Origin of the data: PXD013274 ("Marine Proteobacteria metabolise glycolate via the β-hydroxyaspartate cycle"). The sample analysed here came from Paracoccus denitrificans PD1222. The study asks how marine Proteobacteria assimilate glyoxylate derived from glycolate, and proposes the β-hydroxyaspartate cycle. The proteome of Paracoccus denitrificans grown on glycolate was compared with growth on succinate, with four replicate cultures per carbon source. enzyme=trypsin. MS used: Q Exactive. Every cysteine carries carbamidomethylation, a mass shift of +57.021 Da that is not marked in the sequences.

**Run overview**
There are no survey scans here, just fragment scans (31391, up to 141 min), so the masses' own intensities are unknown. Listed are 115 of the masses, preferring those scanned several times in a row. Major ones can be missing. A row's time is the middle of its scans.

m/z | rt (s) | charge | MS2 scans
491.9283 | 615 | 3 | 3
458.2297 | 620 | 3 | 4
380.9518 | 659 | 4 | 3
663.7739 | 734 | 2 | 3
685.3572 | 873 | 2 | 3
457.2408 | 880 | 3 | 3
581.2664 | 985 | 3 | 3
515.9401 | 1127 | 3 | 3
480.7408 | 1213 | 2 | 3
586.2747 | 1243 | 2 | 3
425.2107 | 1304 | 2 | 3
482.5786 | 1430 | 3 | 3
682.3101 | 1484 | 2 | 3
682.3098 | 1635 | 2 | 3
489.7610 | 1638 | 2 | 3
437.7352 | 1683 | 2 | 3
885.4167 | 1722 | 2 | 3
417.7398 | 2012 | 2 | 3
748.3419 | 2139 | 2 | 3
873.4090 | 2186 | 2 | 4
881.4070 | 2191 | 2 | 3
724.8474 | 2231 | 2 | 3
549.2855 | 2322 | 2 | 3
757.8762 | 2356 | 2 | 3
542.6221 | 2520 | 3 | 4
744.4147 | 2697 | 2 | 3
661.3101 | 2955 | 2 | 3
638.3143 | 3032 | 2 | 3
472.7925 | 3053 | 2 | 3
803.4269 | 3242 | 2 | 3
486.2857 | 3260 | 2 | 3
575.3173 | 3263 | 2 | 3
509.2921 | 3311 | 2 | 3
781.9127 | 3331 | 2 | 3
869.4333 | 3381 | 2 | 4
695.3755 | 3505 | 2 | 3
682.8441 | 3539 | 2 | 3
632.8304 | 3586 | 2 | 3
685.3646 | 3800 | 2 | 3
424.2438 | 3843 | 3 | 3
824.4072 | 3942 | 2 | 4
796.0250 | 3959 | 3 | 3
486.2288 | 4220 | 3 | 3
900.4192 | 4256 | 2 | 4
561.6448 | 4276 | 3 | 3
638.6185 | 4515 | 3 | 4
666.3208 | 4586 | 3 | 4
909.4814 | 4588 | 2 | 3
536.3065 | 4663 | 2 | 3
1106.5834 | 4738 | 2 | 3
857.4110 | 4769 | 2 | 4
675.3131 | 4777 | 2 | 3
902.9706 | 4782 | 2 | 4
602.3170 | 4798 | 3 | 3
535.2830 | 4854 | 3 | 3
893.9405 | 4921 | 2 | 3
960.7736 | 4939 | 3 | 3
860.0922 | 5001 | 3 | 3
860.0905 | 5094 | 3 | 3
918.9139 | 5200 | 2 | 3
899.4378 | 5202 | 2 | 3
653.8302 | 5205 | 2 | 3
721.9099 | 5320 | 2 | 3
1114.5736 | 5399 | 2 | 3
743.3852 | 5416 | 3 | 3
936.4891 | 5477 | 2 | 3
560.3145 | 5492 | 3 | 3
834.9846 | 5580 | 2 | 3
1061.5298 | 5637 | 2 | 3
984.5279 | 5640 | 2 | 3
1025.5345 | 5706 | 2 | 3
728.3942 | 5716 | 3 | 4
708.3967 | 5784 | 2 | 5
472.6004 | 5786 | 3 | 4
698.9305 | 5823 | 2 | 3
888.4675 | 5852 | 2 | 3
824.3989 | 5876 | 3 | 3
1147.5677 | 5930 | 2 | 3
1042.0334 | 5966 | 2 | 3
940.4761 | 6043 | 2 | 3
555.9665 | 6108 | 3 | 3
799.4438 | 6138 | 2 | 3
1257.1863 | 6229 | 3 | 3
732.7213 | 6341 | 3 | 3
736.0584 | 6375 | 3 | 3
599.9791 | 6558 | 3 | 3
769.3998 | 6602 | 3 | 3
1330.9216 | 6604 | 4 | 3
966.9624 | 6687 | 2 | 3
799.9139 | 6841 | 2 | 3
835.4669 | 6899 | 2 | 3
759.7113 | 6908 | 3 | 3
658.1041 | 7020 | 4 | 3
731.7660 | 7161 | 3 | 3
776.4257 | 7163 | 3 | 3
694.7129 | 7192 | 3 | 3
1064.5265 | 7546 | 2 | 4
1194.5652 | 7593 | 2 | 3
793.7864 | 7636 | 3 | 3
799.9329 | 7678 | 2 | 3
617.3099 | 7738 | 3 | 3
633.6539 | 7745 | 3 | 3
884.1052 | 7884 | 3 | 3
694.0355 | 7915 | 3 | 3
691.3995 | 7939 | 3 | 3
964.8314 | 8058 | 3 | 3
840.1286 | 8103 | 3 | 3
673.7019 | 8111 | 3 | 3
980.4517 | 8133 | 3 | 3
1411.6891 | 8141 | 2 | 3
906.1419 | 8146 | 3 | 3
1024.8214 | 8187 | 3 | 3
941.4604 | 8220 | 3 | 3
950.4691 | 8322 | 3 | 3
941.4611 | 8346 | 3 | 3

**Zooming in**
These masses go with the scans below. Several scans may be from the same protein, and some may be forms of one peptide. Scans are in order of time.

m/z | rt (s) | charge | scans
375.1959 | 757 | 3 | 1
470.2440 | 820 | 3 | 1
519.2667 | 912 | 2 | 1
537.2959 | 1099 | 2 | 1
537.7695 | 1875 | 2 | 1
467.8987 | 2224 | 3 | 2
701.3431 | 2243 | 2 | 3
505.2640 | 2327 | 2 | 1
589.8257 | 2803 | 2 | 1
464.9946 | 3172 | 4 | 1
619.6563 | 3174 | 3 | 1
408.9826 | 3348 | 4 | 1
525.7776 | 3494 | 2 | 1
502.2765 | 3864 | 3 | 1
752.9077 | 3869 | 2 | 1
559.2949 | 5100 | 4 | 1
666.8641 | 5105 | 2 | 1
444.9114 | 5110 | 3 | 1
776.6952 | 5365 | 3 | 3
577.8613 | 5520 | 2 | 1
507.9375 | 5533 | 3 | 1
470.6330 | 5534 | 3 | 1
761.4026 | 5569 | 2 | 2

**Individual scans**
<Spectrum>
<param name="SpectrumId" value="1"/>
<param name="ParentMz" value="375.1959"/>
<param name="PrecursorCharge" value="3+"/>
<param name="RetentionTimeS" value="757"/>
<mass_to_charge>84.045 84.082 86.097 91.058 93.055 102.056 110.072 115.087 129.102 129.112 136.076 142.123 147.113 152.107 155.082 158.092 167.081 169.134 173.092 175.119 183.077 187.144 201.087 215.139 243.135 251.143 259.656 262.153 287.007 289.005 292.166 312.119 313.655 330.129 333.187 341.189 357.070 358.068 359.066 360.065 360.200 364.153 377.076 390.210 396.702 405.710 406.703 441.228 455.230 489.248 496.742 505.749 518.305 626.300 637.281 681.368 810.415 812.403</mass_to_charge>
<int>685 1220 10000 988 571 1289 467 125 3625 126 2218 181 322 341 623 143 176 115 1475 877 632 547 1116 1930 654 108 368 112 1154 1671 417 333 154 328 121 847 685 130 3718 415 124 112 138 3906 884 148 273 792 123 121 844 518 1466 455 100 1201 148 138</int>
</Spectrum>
Putative IDs:
1) LEAEYKGASR (almost certain)
Source protein: Trigger factor (tig, A1B0F4)
Explained peaks:
* 86.097 = imm(L/I)
* 390.210 = y4
* 136.076 = imm(Y)
* 215.139 = a2
* 173.092 = int EA-28
* 518.305 = y5
* 102.056 = imm(E)
* 84.082 = imm(K-17)
* 681.368 = y6
* 201.087 = int EA
* 396.702 = y7-18^2+
* 175.119 = y1
* 341.189 = y6^2+
* 496.742 = y9-18^2+
* 441.228 = y8^2+
* 84.045 = imm(E-18)
* 243.135 = b2
* 183.077 = int EA-18
* 505.749 = y9^2+
* 292.166 = int YK
* 259.656 = y5^2+
* 312.119 = int EAE-18
* 330.129 = int EAE
* 810.415 = y7
* 405.710 = y7^2+
* 158.092 = y1-17
* 129.112 = imm(R)
* 333.187 = y3
* 364.153 = int AEY
* 262.153 = y2
* 251.143 = y5-17^2+

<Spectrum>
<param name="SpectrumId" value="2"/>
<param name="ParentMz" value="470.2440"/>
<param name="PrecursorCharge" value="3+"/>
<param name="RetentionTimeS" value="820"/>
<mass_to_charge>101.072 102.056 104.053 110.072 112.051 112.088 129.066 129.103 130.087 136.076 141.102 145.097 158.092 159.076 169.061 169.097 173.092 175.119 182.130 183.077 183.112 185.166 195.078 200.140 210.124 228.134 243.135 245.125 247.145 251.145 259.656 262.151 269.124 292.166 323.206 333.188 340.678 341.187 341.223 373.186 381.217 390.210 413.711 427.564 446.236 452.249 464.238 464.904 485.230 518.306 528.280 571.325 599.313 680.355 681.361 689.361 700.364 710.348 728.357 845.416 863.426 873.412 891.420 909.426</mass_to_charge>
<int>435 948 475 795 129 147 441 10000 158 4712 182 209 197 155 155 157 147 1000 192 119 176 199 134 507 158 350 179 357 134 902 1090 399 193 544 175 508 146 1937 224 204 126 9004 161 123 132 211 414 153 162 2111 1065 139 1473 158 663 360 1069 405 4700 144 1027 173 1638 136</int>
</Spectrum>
Compared with scan 1, this peptide measures about 285.14 Da heavier. The peaks in common include that scan's y1, y2, y3, y4, y5, y5^2+ and y6^2+. Moved by the same mass: scan 1's b2 to 528.280 (b4 here).
Putative IDs:
1) ERLEAEYKGASR (almost certain)
Source protein: Trigger factor (tig, A1B0F4)
Explained peaks:
* 390.210 = y4
* 136.076 = imm(Y)
* 728.357 = b6
* 518.306 = y5
* 341.187 = y6^2+
* 891.420 = b7
* 599.313 = b5
* 259.656 = y5^2+
* 700.364 = a6
* 528.280 = b4
* 863.426 = a7
* 175.119 = y1
* 102.056 = a1
* 251.145 = y5-17^2+
* 292.166 = int YK
* 333.188 = y3
* 129.066 = int GA
* 101.072 = int GA-28
* 464.238 = prec-18^3+
* 710.348 = b6-18
* 262.151 = y2
* 245.125 = y2-17
* 373.186 = y4-17
* 158.092 = y1-17
* 269.124 = b2-17
* 243.135 = int LE
* 873.412 = b7-18
* 159.076 = int AS
* 112.088 = imm(R-17)

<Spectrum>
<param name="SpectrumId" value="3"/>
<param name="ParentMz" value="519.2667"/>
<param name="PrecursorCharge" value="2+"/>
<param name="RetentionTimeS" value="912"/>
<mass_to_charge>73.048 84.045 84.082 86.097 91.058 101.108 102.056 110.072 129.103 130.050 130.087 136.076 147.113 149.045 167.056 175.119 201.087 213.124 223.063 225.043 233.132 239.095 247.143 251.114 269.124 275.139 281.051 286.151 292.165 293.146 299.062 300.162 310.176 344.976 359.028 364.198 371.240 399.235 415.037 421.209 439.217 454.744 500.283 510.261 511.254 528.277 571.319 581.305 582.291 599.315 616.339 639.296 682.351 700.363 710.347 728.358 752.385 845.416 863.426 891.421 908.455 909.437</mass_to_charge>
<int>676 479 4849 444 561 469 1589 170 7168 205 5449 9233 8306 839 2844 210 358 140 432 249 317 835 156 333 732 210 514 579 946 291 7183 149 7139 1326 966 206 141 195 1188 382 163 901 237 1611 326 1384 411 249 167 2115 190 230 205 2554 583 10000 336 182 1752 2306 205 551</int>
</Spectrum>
Against scan 2, the neutral mass is about 371.19 Da lighter. The peaks in common include that scan's b4, b5, b6 and b7. Shifted by that mass: that scan's y5 to 147.113 (y1 here).
Putative IDs:
1) ERLEAEYK (almost certain)
Source protein: Trigger factor (tig, A1B0F4)
Explained peaks:
* 728.358 = b6
* 136.076 = imm(Y)
* 147.113 = y1
* 129.103 = y1-18
* 310.176 = y2
* 130.087 = y1-17
* 84.082 = imm(K-17)
* 700.363 = a6
* 891.421 = b7
* 599.315 = b5
* 863.426 = a7
* 510.261 = y4
* 102.056 = a1
* 528.277 = b4
* 292.165 = y2-18
* 454.744 = y7^2+
* 269.124 = b2-17
* 710.347 = b6-18
* 286.151 = b2
* 84.045 = imm(E-18)
* 101.108 = imm(K)
* 86.097 = imm(L/I)
* 571.319 = a5
* 421.209 = y3-18
* 201.087 = int EA
* 752.385 = y6
* 511.254 = b4-17
* 581.305 = b5-18
* 500.283 = a4
* 639.296 = y5
* 399.235 = b3
* 582.291 = b5-17
* 439.217 = y3
* 300.162 = b5^2+
* 371.240 = a3

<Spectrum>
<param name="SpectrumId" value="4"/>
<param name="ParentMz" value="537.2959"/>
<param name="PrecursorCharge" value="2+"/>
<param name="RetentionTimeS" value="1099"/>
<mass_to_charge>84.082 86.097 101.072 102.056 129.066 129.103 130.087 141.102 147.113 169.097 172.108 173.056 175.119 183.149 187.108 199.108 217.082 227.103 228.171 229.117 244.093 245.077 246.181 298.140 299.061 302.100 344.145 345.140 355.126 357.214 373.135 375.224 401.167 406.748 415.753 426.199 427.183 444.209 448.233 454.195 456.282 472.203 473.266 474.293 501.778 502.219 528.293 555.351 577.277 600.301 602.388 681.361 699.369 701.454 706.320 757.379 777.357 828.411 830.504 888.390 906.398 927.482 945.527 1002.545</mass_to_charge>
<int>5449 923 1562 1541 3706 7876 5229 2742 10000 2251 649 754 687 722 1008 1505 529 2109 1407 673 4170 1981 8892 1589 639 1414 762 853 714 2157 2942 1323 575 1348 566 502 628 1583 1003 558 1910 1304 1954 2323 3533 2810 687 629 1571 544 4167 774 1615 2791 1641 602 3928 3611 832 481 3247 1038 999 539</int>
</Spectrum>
Putative IDs:
1) AGDEVKVEVK (almost certain)
Source protein: Trigger factor (tig, A1B0F4)
Explained peaks:
* 147.113 = y1
* 246.181 = y2
* 129.103 = y1-18
* 84.082 = imm(K-17)
* 130.087 = y1-17
* 244.093 = b3
* 602.388 = y5
* 129.066 = b2
* 828.411 = b8
* 501.778 = y9^2+
* 373.135 = b4
* 701.454 = y6
* 474.293 = y4
* 357.214 = y3-18
* 245.077 = int DE
* 473.266 = y8^2+
* 456.282 = y4-18
* 699.369 = b7
* 444.209 = a5
* 101.072 = a2
* 102.056 = imm(E)
* 302.100 = int GDE
* 228.171 = y2-18
* 406.748 = y7-18^2+
* 375.224 = y3
* 472.203 = b5
* 927.482 = b9
* 945.527 = y8
* 345.140 = a4
* 830.504 = y7
* 681.361 = b7-18
* 344.145 = int DEV
* 173.056 = int GD
* 355.126 = b4-18
* 528.293 = prec-18^2+
* 229.117 = int EV
* 401.167 = int GDEV
* 415.753 = y7^2+
* 454.195 = b5-18
* 600.301 = b6
* 1002.545 = y9
* 217.082 = int DE-28
Another precursor seems to contribute: APEAEEAMAR/2 at m/z 537.75, with b2 169.097, y1 175.119, b3 298.140, y4 448.233, y5 577.277, y6 706.320, y7 777.357, y8 906.398

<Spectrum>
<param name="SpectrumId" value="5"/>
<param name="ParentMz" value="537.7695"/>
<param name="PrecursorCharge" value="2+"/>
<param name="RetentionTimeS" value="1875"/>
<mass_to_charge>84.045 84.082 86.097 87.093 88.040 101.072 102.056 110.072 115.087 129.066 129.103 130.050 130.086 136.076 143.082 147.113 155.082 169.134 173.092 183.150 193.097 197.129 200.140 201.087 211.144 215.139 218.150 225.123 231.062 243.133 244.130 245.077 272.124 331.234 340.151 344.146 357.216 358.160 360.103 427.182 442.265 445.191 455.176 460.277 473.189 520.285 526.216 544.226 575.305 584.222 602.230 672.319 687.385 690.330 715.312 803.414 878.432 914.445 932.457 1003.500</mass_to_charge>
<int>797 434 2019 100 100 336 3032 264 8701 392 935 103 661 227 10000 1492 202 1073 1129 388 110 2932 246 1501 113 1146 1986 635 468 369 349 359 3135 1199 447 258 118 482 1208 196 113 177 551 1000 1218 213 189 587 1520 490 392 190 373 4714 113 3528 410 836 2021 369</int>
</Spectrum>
Putative IDs:
1) AAEIDDELAK (almost certain)
Source protein: Trigger factor (tig, A1B0F4)
Explained peaks:
* 143.082 = b2
* 115.087 = a2
* 690.330 = y6
* 803.414 = y7
* 272.124 = b3
* 102.056 = imm(E)
* 932.457 = y8
* 86.097 = imm(L/I)
* 218.150 = y2
* 575.305 = y5
* 201.087 = int AE
* 147.113 = y1
* 473.189 = int EIDD
* 360.103 = int DDE
* 331.234 = y3
* 215.139 = int EI-28
* 173.092 = int AE-28
* 460.277 = y4
* 129.103 = y1-18
* 914.445 = y8-18
* 84.045 = imm(E-18)
* 130.086 = y1-17
* 225.123 = int EI-18
* 358.160 = int EID
* 231.062 = int DD
* 340.151 = int EID-18
* 84.082 = imm(K-17)
* 243.133 = int EI
* 1003.500 = y9
* 245.077 = int DE
* 244.130 = a3
* 344.146 = int IDD
* 200.140 = y2-18
* 672.319 = y6-18
* 442.265 = y4-18
* 88.040 = imm(D)

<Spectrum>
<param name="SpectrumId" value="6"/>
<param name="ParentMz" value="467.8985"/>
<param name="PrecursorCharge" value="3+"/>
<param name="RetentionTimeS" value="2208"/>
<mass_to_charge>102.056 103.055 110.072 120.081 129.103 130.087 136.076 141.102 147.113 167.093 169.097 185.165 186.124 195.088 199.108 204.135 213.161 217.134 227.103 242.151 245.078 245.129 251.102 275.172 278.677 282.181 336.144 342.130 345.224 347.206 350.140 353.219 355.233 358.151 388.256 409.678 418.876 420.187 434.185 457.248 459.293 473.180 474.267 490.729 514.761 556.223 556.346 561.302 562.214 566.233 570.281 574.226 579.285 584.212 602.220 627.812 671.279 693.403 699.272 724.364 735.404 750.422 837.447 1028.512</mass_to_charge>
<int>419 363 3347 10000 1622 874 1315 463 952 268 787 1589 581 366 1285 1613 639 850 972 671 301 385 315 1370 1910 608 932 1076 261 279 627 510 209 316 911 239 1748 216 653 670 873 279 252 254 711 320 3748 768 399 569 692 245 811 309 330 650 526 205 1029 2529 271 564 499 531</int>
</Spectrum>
Putative IDs:
1) FPEDYGHPALAGK (almost certain)
Source protein: Trigger factor (tig, A1B0F4)
Explained peaks:
* 120.081 = imm(F)
* 556.346 = y6
* 110.072 = imm(H)
* 278.677 = y6^2+
* 418.876 = y12^3+
* 129.103 = y1-18
* 204.135 = y2
* 275.172 = y3
* 136.076 = imm(Y)
* 199.108 = int PE-28
* 342.130 = int PED
* 699.272 = int PEDYGH
* 227.103 = int PE
* 147.113 = y1
* 388.256 = y4
* 130.087 = y1-17
* 459.293 = y5
* 217.134 = a2
* 579.285 = y11^2+
* 169.097 = int PA
* 514.761 = y10^2+
* 570.281 = y11-18^2+
* 242.151 = int LAG
* 457.248 = y9^2+
* 627.812 = y12^2+
* 282.181 = int PAL
* 186.124 = y2-18
* 750.422 = y8
* 1028.512 = y10
* 353.219 = int PALA
* 141.102 = int PA-28
* 102.056 = imm(E)
* 562.214 = int PEDYG
* 245.129 = b2
* 195.088 = int GH
* 358.151 = int YGH
* 245.078 = int ED
* 347.206 = y7^2+
* 473.180 = int DYGH
* 167.093 = int GH-28
* 693.403 = y7
Another precursor seems to contribute: VLYSEIGR/2 at m/z 468.76, with b2 213.161, y3 345.224, y4 474.267, y5 561.302, y6 724.364, y7 837.447

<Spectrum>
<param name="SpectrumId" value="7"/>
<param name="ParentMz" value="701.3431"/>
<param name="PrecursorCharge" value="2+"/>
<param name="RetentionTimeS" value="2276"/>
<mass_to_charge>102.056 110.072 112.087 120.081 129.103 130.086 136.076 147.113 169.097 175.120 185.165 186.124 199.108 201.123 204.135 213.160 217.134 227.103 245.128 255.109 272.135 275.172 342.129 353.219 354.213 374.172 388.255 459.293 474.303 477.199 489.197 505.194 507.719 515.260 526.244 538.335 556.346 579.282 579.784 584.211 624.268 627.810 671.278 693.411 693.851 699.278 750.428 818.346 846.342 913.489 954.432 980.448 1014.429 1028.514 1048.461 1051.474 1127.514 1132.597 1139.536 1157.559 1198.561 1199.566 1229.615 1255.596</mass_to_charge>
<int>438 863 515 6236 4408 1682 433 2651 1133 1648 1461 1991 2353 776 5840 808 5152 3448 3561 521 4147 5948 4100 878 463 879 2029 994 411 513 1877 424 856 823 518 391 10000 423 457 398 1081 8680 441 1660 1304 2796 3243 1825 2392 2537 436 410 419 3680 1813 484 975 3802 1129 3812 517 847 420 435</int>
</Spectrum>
Same neutral mass as scan 6, in a different charge state. The peaks in common include scan 6's y4, y5, y6, y7, y8, y10, y11^2+ and y12^2+.
Putative IDs:
1) FPEDYGHPALAGK (almost certain)
Source protein: Trigger factor (tig, A1B0F4)
Explained peaks:
* 556.346 = y6
* 627.810 = y12^2+
* 120.081 = imm(F)
* 275.172 = y3
* 204.135 = y2
* 217.134 = a2
* 129.103 = y1-18
* 342.129 = int PED
* 1157.559 = y11
* 1028.514 = y10
* 245.128 = b2
* 227.103 = int PE
* 750.428 = y8
* 699.278 = int PEDYGH
* 147.113 = y1
* 913.489 = y9
* 846.342 = b7
* 199.108 = int PE-28
* 388.255 = y4
* 186.124 = y2-18
* 489.197 = b4
* 818.346 = a7
* 130.086 = y1-17
* 693.411 = y7
* 169.097 = int PA
* 459.293 = y5
* 1127.514 = b10
* 374.172 = b3
* 353.219 = int PALA
* 110.072 = imm(H)
* 507.719 = b9^2+
* 1198.561 = b11
* 579.784 = y11^2+ M+1
* 102.056 = imm(E)
* 136.076 = imm(Y)
* 505.194 = int PEDY
* 579.282 = y11^2+
* 1014.429 = b9

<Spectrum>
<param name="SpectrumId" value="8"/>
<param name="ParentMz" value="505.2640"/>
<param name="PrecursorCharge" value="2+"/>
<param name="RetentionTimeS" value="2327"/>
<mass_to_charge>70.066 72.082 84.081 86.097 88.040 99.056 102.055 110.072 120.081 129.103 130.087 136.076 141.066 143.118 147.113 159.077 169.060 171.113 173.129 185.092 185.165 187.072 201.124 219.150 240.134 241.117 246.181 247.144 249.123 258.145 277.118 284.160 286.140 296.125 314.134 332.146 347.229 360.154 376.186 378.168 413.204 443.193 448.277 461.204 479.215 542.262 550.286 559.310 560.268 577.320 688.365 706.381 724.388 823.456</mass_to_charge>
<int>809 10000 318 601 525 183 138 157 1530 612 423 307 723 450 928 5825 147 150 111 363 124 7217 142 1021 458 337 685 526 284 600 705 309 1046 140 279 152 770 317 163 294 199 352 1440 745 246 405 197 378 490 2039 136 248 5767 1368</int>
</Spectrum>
Putative IDs:
1) DAVFETTVK (almost certain)
Source protein: Trigger factor (tig, A1B0F4)
Explained peaks:
* 72.082 = imm(V)
* 187.072 = b2
* 159.077 = a2
* 724.388 = y6
* 577.320 = y5
* 120.081 = imm(F)
* 448.277 = y4
* 823.456 = y7
* 286.140 = b3
* 219.150 = int VF-28
* 147.113 = y1
* 347.229 = y3
* 277.118 = int FE
* 246.181 = y2
* 129.103 = y1-18
* 258.145 = a3
* 247.144 = int VF
* 88.040 = a1
* 143.118 = int AV-28
* 130.087 = y1-17
* 559.310 = y5-18
* 84.081 = imm(K-17)
* 360.154 = int FET-18
* 378.168 = int FET
* 249.123 = int FE-28
* 314.134 = int ETT-18
* 706.381 = y6-18
* 479.215 = int FETT
* 376.186 = int VFE
* 332.146 = int ETT
* 171.113 = int AV
* 169.060 = b2-18
* 201.124 = int TV
* 102.055 = imm(E)
* 173.129 = int TV-28

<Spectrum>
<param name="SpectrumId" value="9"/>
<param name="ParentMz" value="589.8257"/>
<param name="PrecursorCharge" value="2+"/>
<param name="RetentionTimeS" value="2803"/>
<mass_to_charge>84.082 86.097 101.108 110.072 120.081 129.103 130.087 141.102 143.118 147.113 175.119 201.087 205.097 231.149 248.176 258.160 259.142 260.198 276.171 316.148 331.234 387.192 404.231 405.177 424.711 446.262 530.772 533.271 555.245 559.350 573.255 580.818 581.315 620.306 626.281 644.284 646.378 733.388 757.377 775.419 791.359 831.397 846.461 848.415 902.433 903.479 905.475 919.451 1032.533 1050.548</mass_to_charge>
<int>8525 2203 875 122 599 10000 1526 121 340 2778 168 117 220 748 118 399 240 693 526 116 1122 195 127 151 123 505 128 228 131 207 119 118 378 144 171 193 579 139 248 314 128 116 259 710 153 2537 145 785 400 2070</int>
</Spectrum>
Putative IDs:
1) KFGAESLDALK (almost certain)
Source protein: Trigger factor (tig, A1B0F4)
Explained peaks:
* 129.103 = y1-18
* 84.082 = imm(K-17)
* 147.113 = y1
* 903.479 = y9
* 86.097 = imm(L/I)
* 1050.548 = y10
* 130.087 = y1-17
* 331.234 = y3
* 101.108 = a1
* 919.451 = b9
* 848.415 = b8
* 260.198 = y2
* 120.081 = imm(F)
* 646.378 = y6
* 276.171 = b2
* 446.262 = y4
* 1032.533 = b10
* 258.160 = b2-18
* 581.315 = prec-17^2+
* 775.419 = y7
* 846.461 = y8
* 259.142 = b2-17
* 533.271 = b5
* 205.097 = int FG
* 559.350 = y5
* 902.433 = b9-17
* 405.177 = int FGAE
* 620.306 = b6
* 733.388 = b7
* 404.231 = b4
* 424.711 = b8^2+
* 248.176 = a2
* 580.818 = prec-18^2+
* 201.087 = int AE
* 316.148 = int SLD
* 831.397 = b8-17

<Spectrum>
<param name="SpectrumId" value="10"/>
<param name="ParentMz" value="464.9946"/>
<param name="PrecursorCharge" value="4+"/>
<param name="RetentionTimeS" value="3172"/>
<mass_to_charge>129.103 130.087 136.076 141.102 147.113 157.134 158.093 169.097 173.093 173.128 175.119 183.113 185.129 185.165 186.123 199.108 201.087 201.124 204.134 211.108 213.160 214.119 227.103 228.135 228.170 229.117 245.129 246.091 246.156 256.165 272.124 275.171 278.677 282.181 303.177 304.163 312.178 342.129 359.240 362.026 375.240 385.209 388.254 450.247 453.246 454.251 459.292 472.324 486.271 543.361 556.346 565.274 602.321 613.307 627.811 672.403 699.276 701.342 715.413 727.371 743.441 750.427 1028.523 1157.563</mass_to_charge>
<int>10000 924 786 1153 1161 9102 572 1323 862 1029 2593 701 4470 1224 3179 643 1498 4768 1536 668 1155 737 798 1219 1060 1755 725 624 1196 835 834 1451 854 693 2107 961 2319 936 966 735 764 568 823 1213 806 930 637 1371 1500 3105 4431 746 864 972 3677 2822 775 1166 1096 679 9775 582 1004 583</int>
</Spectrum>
Against scan 6, this peptide measures about 455.28 Da heavier. The peaks in common include scan 6's y3, y4, y5, y6, y6^2+, y8, y10 and y12^2+.
Putative IDs:
1) VEVKFPEDYGHPALAGK (almost certain)
Source protein: Trigger factor (tig, A1B0F4)
Explained peaks:
* 129.103 = y1-18
* 201.124 = a2
* 556.346 = y6
* 627.811 = y12^2+
* 186.123 = y2-18
* 229.117 = b2
* 204.134 = y2
* 275.171 = y3
* 701.342 = y13^2+
* 147.113 = y1
* 1028.523 = y10
* 342.129 = int PED
* 130.087 = y1-17
* 278.677 = y6^2+
* 256.165 = int ALA
* 388.254 = y4
* 136.076 = imm(Y)
* 699.276 = int PEDYGH
* 375.240 = int VKF
* 282.181 = int PAL
* 211.108 = b2-18
* 459.292 = y5
* 1157.563 = y11
* 750.427 = y8

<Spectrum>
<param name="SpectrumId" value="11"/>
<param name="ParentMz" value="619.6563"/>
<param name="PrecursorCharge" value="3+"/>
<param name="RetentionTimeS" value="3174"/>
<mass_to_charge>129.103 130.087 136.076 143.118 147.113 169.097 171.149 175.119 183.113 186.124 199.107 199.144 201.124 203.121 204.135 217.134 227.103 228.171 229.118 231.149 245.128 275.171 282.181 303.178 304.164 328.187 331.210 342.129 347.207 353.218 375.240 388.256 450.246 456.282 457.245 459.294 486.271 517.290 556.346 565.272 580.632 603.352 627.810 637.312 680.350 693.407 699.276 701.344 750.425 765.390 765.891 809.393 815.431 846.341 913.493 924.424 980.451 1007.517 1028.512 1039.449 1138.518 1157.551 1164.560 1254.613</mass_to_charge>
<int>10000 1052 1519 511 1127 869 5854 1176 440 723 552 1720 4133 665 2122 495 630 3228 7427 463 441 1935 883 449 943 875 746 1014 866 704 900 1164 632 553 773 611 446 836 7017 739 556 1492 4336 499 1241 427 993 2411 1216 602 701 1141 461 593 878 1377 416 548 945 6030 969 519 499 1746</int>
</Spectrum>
The same neutral mass as scan 10, at another charge and at about the same time. Shared peaks include that scan's y4, y5, y6, y8, y10, y11, y12^2+ and y13^2+.
Putative IDs:
1) VEVKFPEDYGHPALAGK (almost certain)
Source protein: Trigger factor (tig, A1B0F4)
Explained peaks:
* 129.103 = y1-18
* 229.118 = b2
* 556.346 = y6
* 627.810 = y12^2+
* 201.124 = a2
* 228.171 = int VK
* 701.344 = y13^2+
* 204.135 = y2
* 275.171 = y3
* 1254.613 = y12
* 136.076 = imm(Y)
* 603.352 = b5
* 750.425 = y8
* 388.256 = y4
* 147.113 = y1
* 130.087 = y1-17
* 342.129 = int PED
* 699.276 = int PEDYGH
* 1028.512 = y10
* 375.240 = int VKF
* 282.181 = int PAL
* 913.493 = y9
* 328.187 = b3
* 169.097 = int PA
* 347.207 = y7^2+
* 457.245 = y9^2+
* 186.124 = y2-18
* 353.218 = int PALA
* 765.891 = y14^2+ M+1
* 227.103 = int PE
* 459.294 = y5
* 765.390 = y14^2+
* 456.282 = b4
* 199.107 = int PE-28
* 1157.551 = y11
* 1164.560 = b10
* 217.134 = int FP-28
* 245.128 = int FP
* 693.407 = y7

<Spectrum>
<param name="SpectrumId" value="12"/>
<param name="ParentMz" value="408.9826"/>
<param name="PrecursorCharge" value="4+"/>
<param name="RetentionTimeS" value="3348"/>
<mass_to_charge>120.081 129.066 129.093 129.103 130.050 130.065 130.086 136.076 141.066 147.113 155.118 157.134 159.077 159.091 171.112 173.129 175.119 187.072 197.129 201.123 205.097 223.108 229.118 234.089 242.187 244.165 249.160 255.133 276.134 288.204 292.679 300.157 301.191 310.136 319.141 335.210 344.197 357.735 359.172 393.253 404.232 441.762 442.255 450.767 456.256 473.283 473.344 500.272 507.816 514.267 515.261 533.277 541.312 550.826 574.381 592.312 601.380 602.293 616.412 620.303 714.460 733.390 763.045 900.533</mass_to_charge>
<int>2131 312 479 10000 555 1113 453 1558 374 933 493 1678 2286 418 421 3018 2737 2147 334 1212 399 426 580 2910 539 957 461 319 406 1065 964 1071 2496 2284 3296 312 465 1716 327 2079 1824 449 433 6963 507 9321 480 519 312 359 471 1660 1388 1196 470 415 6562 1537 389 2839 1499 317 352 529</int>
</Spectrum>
Against scan 9, the neutral mass is about 454.26 Da heavier. Recurring here: scan 9's b4, b5, b6 and b7. Moved by the same mass: scan 9's y1 to 601.380 (y5 here), y2 to 714.460 (y6 here), y4 to 900.533 (y8 here).
Putative IDs:
1) KFGAESLDALKGQIR (almost certain)
Source protein: Trigger factor (tig, A1B0F4)
Explained peaks:
* 473.283 = y4
* 450.767 = y8^2+
* 601.380 = y5
* 173.129 = int SL-28
* 620.303 = b6
* 175.119 = y1
* 301.191 = y5^2+
* 159.077 = int DA-28
* 187.072 = int DA
* 120.081 = imm(F)
* 393.253 = y7^2+
* 404.232 = b4
* 357.735 = y6^2+
* 533.277 = b5
* 602.293 = b6-18
* 714.460 = y6
* 201.123 = int SL
* 550.826 = y10^2+
* 300.157 = int LDA
* 288.204 = y2
* 292.679 = y5-17^2+
* 229.118 = int LD
* 242.187 = int LK
* 900.533 = y8
* 456.256 = y4-17
* 515.261 = b5-18
* 441.762 = y8-18^2+
* 442.255 = y8-17^2+
* 592.312 = a6
* 276.134 = int FGA
* 205.097 = int FG
* 733.390 = b7
* 129.066 = int GA

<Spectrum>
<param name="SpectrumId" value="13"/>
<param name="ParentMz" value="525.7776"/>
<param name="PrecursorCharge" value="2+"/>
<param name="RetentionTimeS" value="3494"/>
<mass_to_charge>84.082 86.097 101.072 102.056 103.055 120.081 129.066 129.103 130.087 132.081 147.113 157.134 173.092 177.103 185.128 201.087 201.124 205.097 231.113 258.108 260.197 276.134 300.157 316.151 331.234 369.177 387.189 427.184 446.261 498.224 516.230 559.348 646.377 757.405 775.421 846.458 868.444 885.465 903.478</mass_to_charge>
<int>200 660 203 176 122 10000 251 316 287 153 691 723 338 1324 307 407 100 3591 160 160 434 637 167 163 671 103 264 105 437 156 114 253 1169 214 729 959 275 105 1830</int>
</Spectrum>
Against scan 9, the neutral mass is about 128.10 Da lighter. Shared peaks include scan 9's y2, y3, y4, y5, y6, y7, y8 and y9. Moved by the same mass: that scan's b4 to 276.134 (b3 here).
Putative IDs:
1) FGAESLDALK (almost certain)
Source protein: Trigger factor (tig, A1B0F4)
Explained peaks:
* 120.081 = imm(F)
* 205.097 = b2
* 903.478 = y9
* 177.103 = a2
* 646.377 = y6
* 846.458 = y8
* 775.421 = y7
* 157.134 = int AL-28
* 147.113 = y1
* 331.234 = y3
* 86.097 = imm(L/I)
* 276.134 = b3
* 446.261 = y4
* 260.197 = y2
* 201.087 = int AE
* 173.092 = int AE-28
* 129.103 = y1-18
* 185.128 = int AL
* 130.087 = y1-17
* 387.189 = int SLDA
* 559.348 = y5
* 129.066 = int GA
* 757.405 = y7-18
* 101.072 = int GA-28
* 84.082 = imm(K-17)
* 102.056 = imm(E)
* 300.157 = int LDA
* 316.151 = int SLD
* 258.108 = int GAE
* 885.465 = y9-18
* 201.124 = int SL

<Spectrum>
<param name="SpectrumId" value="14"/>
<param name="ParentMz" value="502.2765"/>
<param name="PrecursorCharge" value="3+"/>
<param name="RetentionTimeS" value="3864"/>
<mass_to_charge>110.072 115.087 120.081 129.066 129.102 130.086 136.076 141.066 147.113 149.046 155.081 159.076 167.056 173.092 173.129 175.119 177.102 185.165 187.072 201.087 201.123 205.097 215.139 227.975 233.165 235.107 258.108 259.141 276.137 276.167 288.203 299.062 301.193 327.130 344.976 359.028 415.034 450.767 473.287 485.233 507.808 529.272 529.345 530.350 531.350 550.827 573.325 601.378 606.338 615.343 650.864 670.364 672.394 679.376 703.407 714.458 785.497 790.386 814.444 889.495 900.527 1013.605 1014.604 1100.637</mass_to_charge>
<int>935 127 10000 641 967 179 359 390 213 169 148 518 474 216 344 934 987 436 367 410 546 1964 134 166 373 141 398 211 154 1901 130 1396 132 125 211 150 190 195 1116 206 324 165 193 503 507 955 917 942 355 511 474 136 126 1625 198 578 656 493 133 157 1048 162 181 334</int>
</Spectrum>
Relative to scan 12, this peptide measures about 128.09 Da lighter. Recurring here: that scan's y2, y4, y5, y5^2+, y6, y8, y8^2+ and y10^2+. Moved by the same mass: that scan's b4 to 276.137 (b3 here).
Putative IDs:
1) FGAESLDALKGQIR (almost certain)
Source protein: Trigger factor (tig, A1B0F4)
Explained peaks:
* 120.081 = imm(F)
* 205.097 = b2
* 679.376 = y13^2+
* 473.287 = y4
* 900.527 = y8
* 177.102 = a2
* 550.827 = y10^2+
* 601.378 = y5
* 175.119 = y1
* 785.497 = y7
* 129.066 = int GA
* 714.458 = y6
* 201.123 = int SL
* 159.076 = int DA-28
* 615.343 = y11^2+
* 650.864 = y12^2+
* 201.087 = int AE
* 258.108 = int GAE
* 187.072 = int DA
* 606.338 = y11-18^2+
* 173.129 = int SL-28
* 1100.637 = y10
* 173.092 = int AE-28
* 450.767 = y8^2+
* 1014.604 = y9 M+1
* 1013.605 = y9
* 276.137 = b3
* 670.364 = y13-18^2+
* 301.193 = y5^2+
* 288.203 = y2

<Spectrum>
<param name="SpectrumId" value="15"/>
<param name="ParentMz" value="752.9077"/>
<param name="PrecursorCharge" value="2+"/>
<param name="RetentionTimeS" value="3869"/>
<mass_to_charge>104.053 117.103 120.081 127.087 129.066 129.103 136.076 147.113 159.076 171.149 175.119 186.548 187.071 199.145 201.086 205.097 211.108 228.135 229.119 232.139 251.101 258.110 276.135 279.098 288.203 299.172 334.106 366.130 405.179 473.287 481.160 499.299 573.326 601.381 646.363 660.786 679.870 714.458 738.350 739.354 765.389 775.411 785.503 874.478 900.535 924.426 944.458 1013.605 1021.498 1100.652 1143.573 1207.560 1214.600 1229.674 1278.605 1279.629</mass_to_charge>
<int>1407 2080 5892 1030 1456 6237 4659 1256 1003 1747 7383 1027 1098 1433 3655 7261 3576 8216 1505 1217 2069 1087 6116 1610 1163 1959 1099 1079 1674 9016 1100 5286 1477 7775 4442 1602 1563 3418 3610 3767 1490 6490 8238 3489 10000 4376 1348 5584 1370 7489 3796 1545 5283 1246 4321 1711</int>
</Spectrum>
Same neutral mass as scan 14, at another charge and at about the same time. Recurring here: scan 14's y2, y4, y5, y6, y7, y8, y9 and y10.
Putative IDs:
1) FGAESLDALKGQIR (almost certain)
Source protein: Trigger factor (tig, A1B0F4)
Explained peaks:
* 900.535 = y8
* 473.287 = y4
* 785.503 = y7
* 601.381 = y5
* 1100.652 = y10
* 175.119 = y1
* 205.097 = b2
* 276.135 = b3
* 120.081 = imm(F)
* 1013.605 = y9
* 201.086 = int AE
* 714.458 = y6
* 299.172 = int GQI
* 405.179 = b4
* 229.119 = int LD
* 129.066 = int GA
* 1229.674 = y11
* 288.203 = y2
* 187.071 = int DA
* 258.110 = int GAE
* 159.076 = int DA-28

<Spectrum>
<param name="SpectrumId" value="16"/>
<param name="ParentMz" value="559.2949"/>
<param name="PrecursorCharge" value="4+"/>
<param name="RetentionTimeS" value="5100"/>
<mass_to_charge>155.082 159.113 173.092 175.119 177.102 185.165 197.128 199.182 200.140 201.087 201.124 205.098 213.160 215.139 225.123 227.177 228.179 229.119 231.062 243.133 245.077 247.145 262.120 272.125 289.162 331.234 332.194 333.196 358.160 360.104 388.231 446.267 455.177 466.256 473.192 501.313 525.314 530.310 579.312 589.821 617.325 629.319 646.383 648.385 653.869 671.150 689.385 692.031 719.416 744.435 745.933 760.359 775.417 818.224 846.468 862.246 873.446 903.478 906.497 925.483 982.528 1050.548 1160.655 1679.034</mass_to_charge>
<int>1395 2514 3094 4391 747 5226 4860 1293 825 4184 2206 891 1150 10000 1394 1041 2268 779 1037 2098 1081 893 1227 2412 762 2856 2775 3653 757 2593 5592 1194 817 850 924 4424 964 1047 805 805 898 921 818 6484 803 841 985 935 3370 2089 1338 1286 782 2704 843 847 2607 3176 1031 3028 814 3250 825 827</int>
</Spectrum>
Compared with scan 9, this peptide measures about 1055.51 Da heavier. The peaks in common include scan 9's y3, y4, y6, y7, y8, y9 and y10.
Putative IDs:
1) AAEIDDELAKKFGAESLDALK (almost certain)
Source protein: Trigger factor (tig, A1B0F4)
Explained peaks:
* 1050.548 = y10
* 903.478 = y9
* 925.483 = y17^2+
* 331.234 = y3
* 272.125 = b3
* 745.933 = y14^2+
* 446.267 = y4
* 689.385 = y13^2+
* 617.325 = y17^3+
* 846.468 = y8
* 646.383 = y6
* 589.821 = y11^2+
* 653.869 = y12^2+
* 775.417 = y7

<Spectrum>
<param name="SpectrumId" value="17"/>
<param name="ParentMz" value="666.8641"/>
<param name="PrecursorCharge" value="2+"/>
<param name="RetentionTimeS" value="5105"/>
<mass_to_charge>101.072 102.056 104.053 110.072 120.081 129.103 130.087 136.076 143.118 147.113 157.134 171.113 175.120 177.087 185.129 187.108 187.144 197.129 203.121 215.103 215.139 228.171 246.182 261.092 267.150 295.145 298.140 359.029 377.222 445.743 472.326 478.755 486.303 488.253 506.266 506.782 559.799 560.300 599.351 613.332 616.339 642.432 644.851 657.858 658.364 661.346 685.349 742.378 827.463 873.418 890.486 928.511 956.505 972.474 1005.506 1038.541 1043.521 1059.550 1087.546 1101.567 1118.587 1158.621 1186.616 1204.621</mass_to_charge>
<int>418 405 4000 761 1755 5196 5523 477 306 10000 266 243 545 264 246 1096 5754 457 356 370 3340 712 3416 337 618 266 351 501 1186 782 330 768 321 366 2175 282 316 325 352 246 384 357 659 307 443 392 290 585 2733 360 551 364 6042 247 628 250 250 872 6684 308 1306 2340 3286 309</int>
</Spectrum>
Putative IDs:
1) TLLDRLDEMVK (almost certain)
Source protein: Trigger factor (tig, A1B0F4)
Explained peaks:
* 147.113 = y1
* 1087.546 = b9
* 956.505 = b8
* 187.144 = a2
* 130.087 = y1-17
* 129.103 = y1-18
* 104.053 = imm(M)
* 246.182 = y2
* 215.139 = b2
* 1186.616 = b10
* 827.463 = b7
* 1158.621 = a10
* 506.266 = y4
* 1118.587 = y9
* 377.222 = y3
* 1059.550 = a9
* 445.743 = y7^2+
* 478.755 = b8^2+
* 228.171 = y2-18
* 1005.506 = y8
* 890.486 = y7
* 197.129 = b2-18
* 658.364 = prec-18^2+ M+1
* 102.056 = imm(E)
* 616.339 = y10^2+
* 488.253 = y4-18
* 928.511 = a8
* 599.351 = b5
* 261.092 = int EM
* 560.300 = y9^2+ M+1
* 559.799 = y9^2+
* 1101.567 = y9-17
* 657.858 = prec-18^2+

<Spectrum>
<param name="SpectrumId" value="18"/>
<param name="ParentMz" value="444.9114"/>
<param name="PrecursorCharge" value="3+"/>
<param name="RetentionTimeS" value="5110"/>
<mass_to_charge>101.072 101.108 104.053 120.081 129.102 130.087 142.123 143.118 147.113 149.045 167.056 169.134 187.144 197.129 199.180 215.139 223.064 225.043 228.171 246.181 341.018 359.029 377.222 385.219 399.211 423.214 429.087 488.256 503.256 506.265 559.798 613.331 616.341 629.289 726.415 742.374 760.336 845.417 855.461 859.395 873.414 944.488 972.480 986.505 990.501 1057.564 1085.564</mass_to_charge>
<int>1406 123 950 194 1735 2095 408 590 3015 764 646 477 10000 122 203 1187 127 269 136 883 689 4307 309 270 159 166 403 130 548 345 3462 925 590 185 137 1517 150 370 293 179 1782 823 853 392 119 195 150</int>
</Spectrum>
Same neutral mass as scan 17, at another charge and at about the same time. The peaks in common include that scan's b2, y1, y2, y3, y4, y9^2+ and y10^2+.
Putative IDs:
1) TLLDRLDEMVK (almost certain)
Source protein: Trigger factor (tig, A1B0F4)
Explained peaks:
* 187.144 = a2
* 559.798 = y9^2+
* 147.113 = y1
* 130.087 = y1-17
* 129.102 = y1-18
* 215.139 = b2
* 104.053 = imm(M)
* 246.181 = y2
* 616.341 = y10^2+
* 503.256 = y8^2+
* 506.265 = y4
* 377.222 = y3
* 385.219 = int LDR
* 228.171 = y2-18
* 488.256 = y4-18
* 101.108 = imm(K)
* 197.129 = b2-18

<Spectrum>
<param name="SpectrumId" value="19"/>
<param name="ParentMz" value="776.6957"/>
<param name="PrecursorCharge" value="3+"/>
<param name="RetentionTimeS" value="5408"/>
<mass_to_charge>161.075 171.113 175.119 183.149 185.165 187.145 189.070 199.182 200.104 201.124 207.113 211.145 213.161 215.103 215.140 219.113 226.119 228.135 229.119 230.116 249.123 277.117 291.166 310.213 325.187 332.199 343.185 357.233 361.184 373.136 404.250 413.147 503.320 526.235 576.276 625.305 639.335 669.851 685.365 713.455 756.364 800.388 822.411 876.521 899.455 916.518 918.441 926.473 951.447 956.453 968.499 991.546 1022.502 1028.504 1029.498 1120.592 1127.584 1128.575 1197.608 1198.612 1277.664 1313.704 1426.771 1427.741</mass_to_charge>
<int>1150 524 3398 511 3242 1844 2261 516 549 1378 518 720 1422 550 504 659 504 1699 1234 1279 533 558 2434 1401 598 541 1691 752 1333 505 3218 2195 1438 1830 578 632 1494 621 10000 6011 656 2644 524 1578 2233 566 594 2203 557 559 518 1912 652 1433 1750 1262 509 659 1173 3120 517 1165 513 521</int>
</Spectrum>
Putative IDs:
1) GMVDGEAFEGGSAEDYPLVLGSK (highly likely)
Source protein: Trigger factor (tig, A1B0F4)
Explained peaks:
* 713.455 = y7
* 404.250 = y4
* 291.166 = y3
* 189.070 = b2
* 991.546 = y9
* 876.521 = y8
* 503.320 = y5
* 310.213 = int PLV
* 1120.592 = y10
* 161.075 = a2
* 357.233 = y7^2+
* 373.136 = int DGEA
Another precursor seems to contribute: VLWSLHTMTGAVEVDPQVADR/3 at m/z 775.39, with y1 175.119, b2 213.161, y3 361.184, y6 685.365, y7 800.388, y8 899.455, b8 968.499, y9 1028.504, b11 1197.608, y11 1198.612

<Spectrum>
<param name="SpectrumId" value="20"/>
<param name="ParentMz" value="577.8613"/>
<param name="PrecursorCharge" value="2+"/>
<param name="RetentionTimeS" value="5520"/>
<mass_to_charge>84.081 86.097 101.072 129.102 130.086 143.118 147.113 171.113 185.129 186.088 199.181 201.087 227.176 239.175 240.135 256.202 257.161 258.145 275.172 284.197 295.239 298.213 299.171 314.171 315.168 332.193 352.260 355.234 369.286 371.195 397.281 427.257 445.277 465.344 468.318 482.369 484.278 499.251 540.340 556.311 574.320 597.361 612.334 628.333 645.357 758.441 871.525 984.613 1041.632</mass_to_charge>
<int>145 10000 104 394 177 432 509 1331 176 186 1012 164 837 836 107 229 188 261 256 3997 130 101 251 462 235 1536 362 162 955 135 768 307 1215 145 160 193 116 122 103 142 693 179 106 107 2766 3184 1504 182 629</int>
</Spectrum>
Putative IDs:
1) LGLLLAEIGQK (almost certain)
Source protein: Trigger factor (tig, A1B0F4)
Explained peaks:
* 86.097 = imm(L/I)
* 284.197 = b3
* 758.441 = y7
* 645.357 = y6
* 332.193 = y3
* 871.525 = y8
* 171.113 = b2
* 445.277 = y4
* 199.181 = int LL-28
* 369.286 = a4
* 227.176 = int LL
* 397.281 = b4
* 574.320 = y5
* 1041.632 = y10
* 147.113 = y1
* 314.171 = int LAE
* 143.118 = a2
* 129.102 = y1-18
* 427.257 = y8-18^2+
* 258.145 = y2-17
* 275.172 = y2
* 299.171 = int IGQ
* 315.168 = y3-17
* 256.202 = a3
* 257.161 = y2-18
* 186.088 = int GQ
* 984.613 = y9
* 130.086 = y1-17
* 185.129 = int LA
* 201.087 = int AE
* 84.081 = imm(K-17)
* 556.311 = y5-18
* 371.195 = int AEIG
* 628.333 = y6-17
* 101.072 = imm(Q)
* 298.213 = int LLA

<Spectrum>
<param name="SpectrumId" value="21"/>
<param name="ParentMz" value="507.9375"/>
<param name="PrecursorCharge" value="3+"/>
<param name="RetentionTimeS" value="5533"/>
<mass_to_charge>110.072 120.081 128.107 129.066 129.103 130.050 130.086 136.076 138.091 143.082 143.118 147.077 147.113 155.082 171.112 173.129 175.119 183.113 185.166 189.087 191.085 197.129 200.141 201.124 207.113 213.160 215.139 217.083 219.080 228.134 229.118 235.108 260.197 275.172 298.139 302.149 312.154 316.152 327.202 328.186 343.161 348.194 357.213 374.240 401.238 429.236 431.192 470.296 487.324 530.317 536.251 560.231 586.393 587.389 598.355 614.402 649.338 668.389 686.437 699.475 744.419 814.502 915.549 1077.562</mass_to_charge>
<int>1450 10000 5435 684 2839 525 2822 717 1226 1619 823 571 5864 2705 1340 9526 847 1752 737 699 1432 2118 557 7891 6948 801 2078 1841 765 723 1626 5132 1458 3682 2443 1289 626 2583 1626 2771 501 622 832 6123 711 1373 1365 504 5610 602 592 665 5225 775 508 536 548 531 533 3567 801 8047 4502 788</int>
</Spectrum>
Putative IDs:
1) SFIPGFEEQLVGAK (almost certain)
Source protein: Trigger factor (tig, A1B0F4)
Explained peaks:
* 120.081 = imm(F)
* 201.124 = y2-17
* 207.113 = a2
* 374.240 = y4
* 147.113 = y1
* 487.324 = y5
* 235.108 = b2
* 275.172 = y3
* 129.103 = y1-18
* 130.086 = y1-17
* 155.082 = int PG
* 431.192 = int PGFE
* 302.149 = int PGF
* 138.091 = y3^2+
* 357.213 = y4-17
* 213.160 = int LV
* 744.419 = y7
* 1077.562 = y10
* 185.166 = int LV-28
* 228.134 = int VGA
* 129.066 = int GA
* 560.231 = int PGFEE
* 348.194 = b3
* 200.141 = y2-18
* 649.338 = b6
* 598.355 = y6-17
* 470.296 = y5-17

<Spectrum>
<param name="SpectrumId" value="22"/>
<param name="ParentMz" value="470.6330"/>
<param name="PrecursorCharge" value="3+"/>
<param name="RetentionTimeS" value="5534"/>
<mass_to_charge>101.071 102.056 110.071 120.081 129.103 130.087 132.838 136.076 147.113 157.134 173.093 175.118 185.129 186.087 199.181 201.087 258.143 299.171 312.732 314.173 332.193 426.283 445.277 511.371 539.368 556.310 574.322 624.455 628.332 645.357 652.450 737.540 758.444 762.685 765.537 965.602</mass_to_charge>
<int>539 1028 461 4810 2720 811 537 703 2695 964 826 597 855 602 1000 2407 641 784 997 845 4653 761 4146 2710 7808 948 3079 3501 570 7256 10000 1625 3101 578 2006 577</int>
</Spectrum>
Compared with scan 20, the neutral mass is about 255.17 Da heavier. Shared peaks include that scan's y1, y3, y4, y5, y6 and y7. Moved by the same mass: that scan's b2 to 426.283 (b4 here), b3 to 539.368 (b5 here), b4 to 652.450 (b6 here).
Putative IDs:
1) VRLGLLLAEIGQK (almost certain)
Source protein: Trigger factor (tig, A1B0F4)
Explained peaks:
* 652.450 = b6
* 539.368 = b5
* 645.357 = y6
* 332.193 = y3
* 445.277 = y4
* 624.455 = a6
* 758.444 = y7
* 574.322 = y5
* 129.103 = y1-18
* 511.371 = a5
* 147.113 = y1
* 201.087 = int AE
* 765.537 = b7
* 737.540 = a7
* 102.056 = imm(E)
* 157.134 = int LA-28
* 556.310 = y5-18
* 185.129 = int LA
* 314.173 = y6-18^2+
* 173.093 = int AE-28
* 130.087 = y1-17
* 299.171 = int IGQ
* 426.283 = b4
* 258.143 = y2-17
* 186.087 = int GQ
* 628.332 = y6-17
* 101.071 = imm(Q)

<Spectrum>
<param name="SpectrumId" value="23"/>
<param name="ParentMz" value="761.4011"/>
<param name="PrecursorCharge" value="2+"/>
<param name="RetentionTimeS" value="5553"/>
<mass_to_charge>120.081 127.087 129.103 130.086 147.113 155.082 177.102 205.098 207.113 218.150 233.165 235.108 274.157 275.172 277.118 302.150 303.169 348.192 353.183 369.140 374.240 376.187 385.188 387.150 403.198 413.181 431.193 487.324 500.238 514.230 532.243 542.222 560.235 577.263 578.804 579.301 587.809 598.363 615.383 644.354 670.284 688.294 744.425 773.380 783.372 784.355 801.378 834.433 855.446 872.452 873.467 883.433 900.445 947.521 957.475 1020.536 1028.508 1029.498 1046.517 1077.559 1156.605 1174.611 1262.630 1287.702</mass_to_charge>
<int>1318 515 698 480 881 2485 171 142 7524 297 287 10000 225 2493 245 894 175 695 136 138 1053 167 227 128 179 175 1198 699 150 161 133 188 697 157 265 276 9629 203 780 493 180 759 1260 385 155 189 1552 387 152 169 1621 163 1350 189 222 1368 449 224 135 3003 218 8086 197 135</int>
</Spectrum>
Same neutral mass as scan 21, at another charge and at about the same time. Recurring here: that scan's b2, b3, y1, y3, y4, y5, y7 and y10.
Putative IDs:
1) SFIPGFEEQLVGAK (almost certain)
Source protein: Trigger factor (tig, A1B0F4)
Explained peaks:
* 235.108 = b2
* 587.809 = y11^2+
* 1174.611 = y11
* 207.113 = a2
* 1077.559 = y10
* 275.172 = y3
* 155.082 = int PG
* 873.467 = y8
* 1020.536 = y9
* 120.081 = imm(F)
* 744.425 = y7
* 431.193 = int PGFE
* 374.240 = y4
* 302.150 = int PGF
* 147.113 = y1
* 615.383 = y6
* 688.294 = int PGFEEQ
* 487.324 = y5
* 129.103 = y1-18
* 560.235 = int PGFEE
* 348.192 = b3
* 127.087 = int PG-28
* 644.354 = y12^2+
* 130.086 = y1-17
* 218.150 = y2
* 579.301 = y11-17^2+
* 578.804 = y11-18^2+
* 277.118 = int FE
* 1156.605 = y11-18
* 598.363 = y6-17
* 177.102 = int GF-28
* 500.238 = int EEQL
* 205.098 = int GF
* 369.140 = int EEQ-18
* 1287.702 = y12
* 387.150 = int EEQ

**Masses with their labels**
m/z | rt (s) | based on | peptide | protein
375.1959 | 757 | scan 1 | LEAEYKGASR | tig
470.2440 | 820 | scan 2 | ERLEAEYKGASR | tig
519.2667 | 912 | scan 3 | ERLEAEYK | tig
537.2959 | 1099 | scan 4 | AGDEVKVEVK | tig
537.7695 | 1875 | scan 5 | AAEIDDELAK | tig
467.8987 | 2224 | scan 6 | FPEDYGHPALAGK | tig
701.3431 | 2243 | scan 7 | FPEDYGHPALAGK | tig
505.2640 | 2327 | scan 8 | DAVFETTVK | tig
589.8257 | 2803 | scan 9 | KFGAESLDALK | tig
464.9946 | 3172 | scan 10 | VEVKFPEDYGHPALAGK | tig
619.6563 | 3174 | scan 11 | VEVKFPEDYGHPALAGK | tig
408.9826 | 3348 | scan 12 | KFGAESLDALKGQIR | tig
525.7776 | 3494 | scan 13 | FGAESLDALK | tig
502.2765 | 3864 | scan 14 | FGAESLDALKGQIR | tig
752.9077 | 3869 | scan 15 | FGAESLDALKGQIR | tig
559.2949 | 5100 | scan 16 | AAEIDDELAKKFGAESLDALK | tig
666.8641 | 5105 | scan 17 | TLLDRLDEMVK | tig
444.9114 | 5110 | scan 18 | TLLDRLDEMVK | tig
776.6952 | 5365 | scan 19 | GMVDGEAFEGGSAEDYPLVLGSK | tig
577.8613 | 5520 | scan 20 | LGLLLAEIGQK | tig
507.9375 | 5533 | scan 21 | SFIPGFEEQLVGAK | tig
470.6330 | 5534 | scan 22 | VRLGLLLAEIGQK | tig
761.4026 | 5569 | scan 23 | SFIPGFEEQLVGAK | tig

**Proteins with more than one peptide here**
- Scans 1, 2, 3, 4, 5, 6, 7, 8, 9, 10, 11, 12, 13, 14, 15, 16, 17, 18, 19, 20, 21, 22 and 23: 18 peptides of Trigger factor (tig, A1B0F4). These scans cover residues 175-243, 250-286, 292-302 and 351-363 of its 444 residues.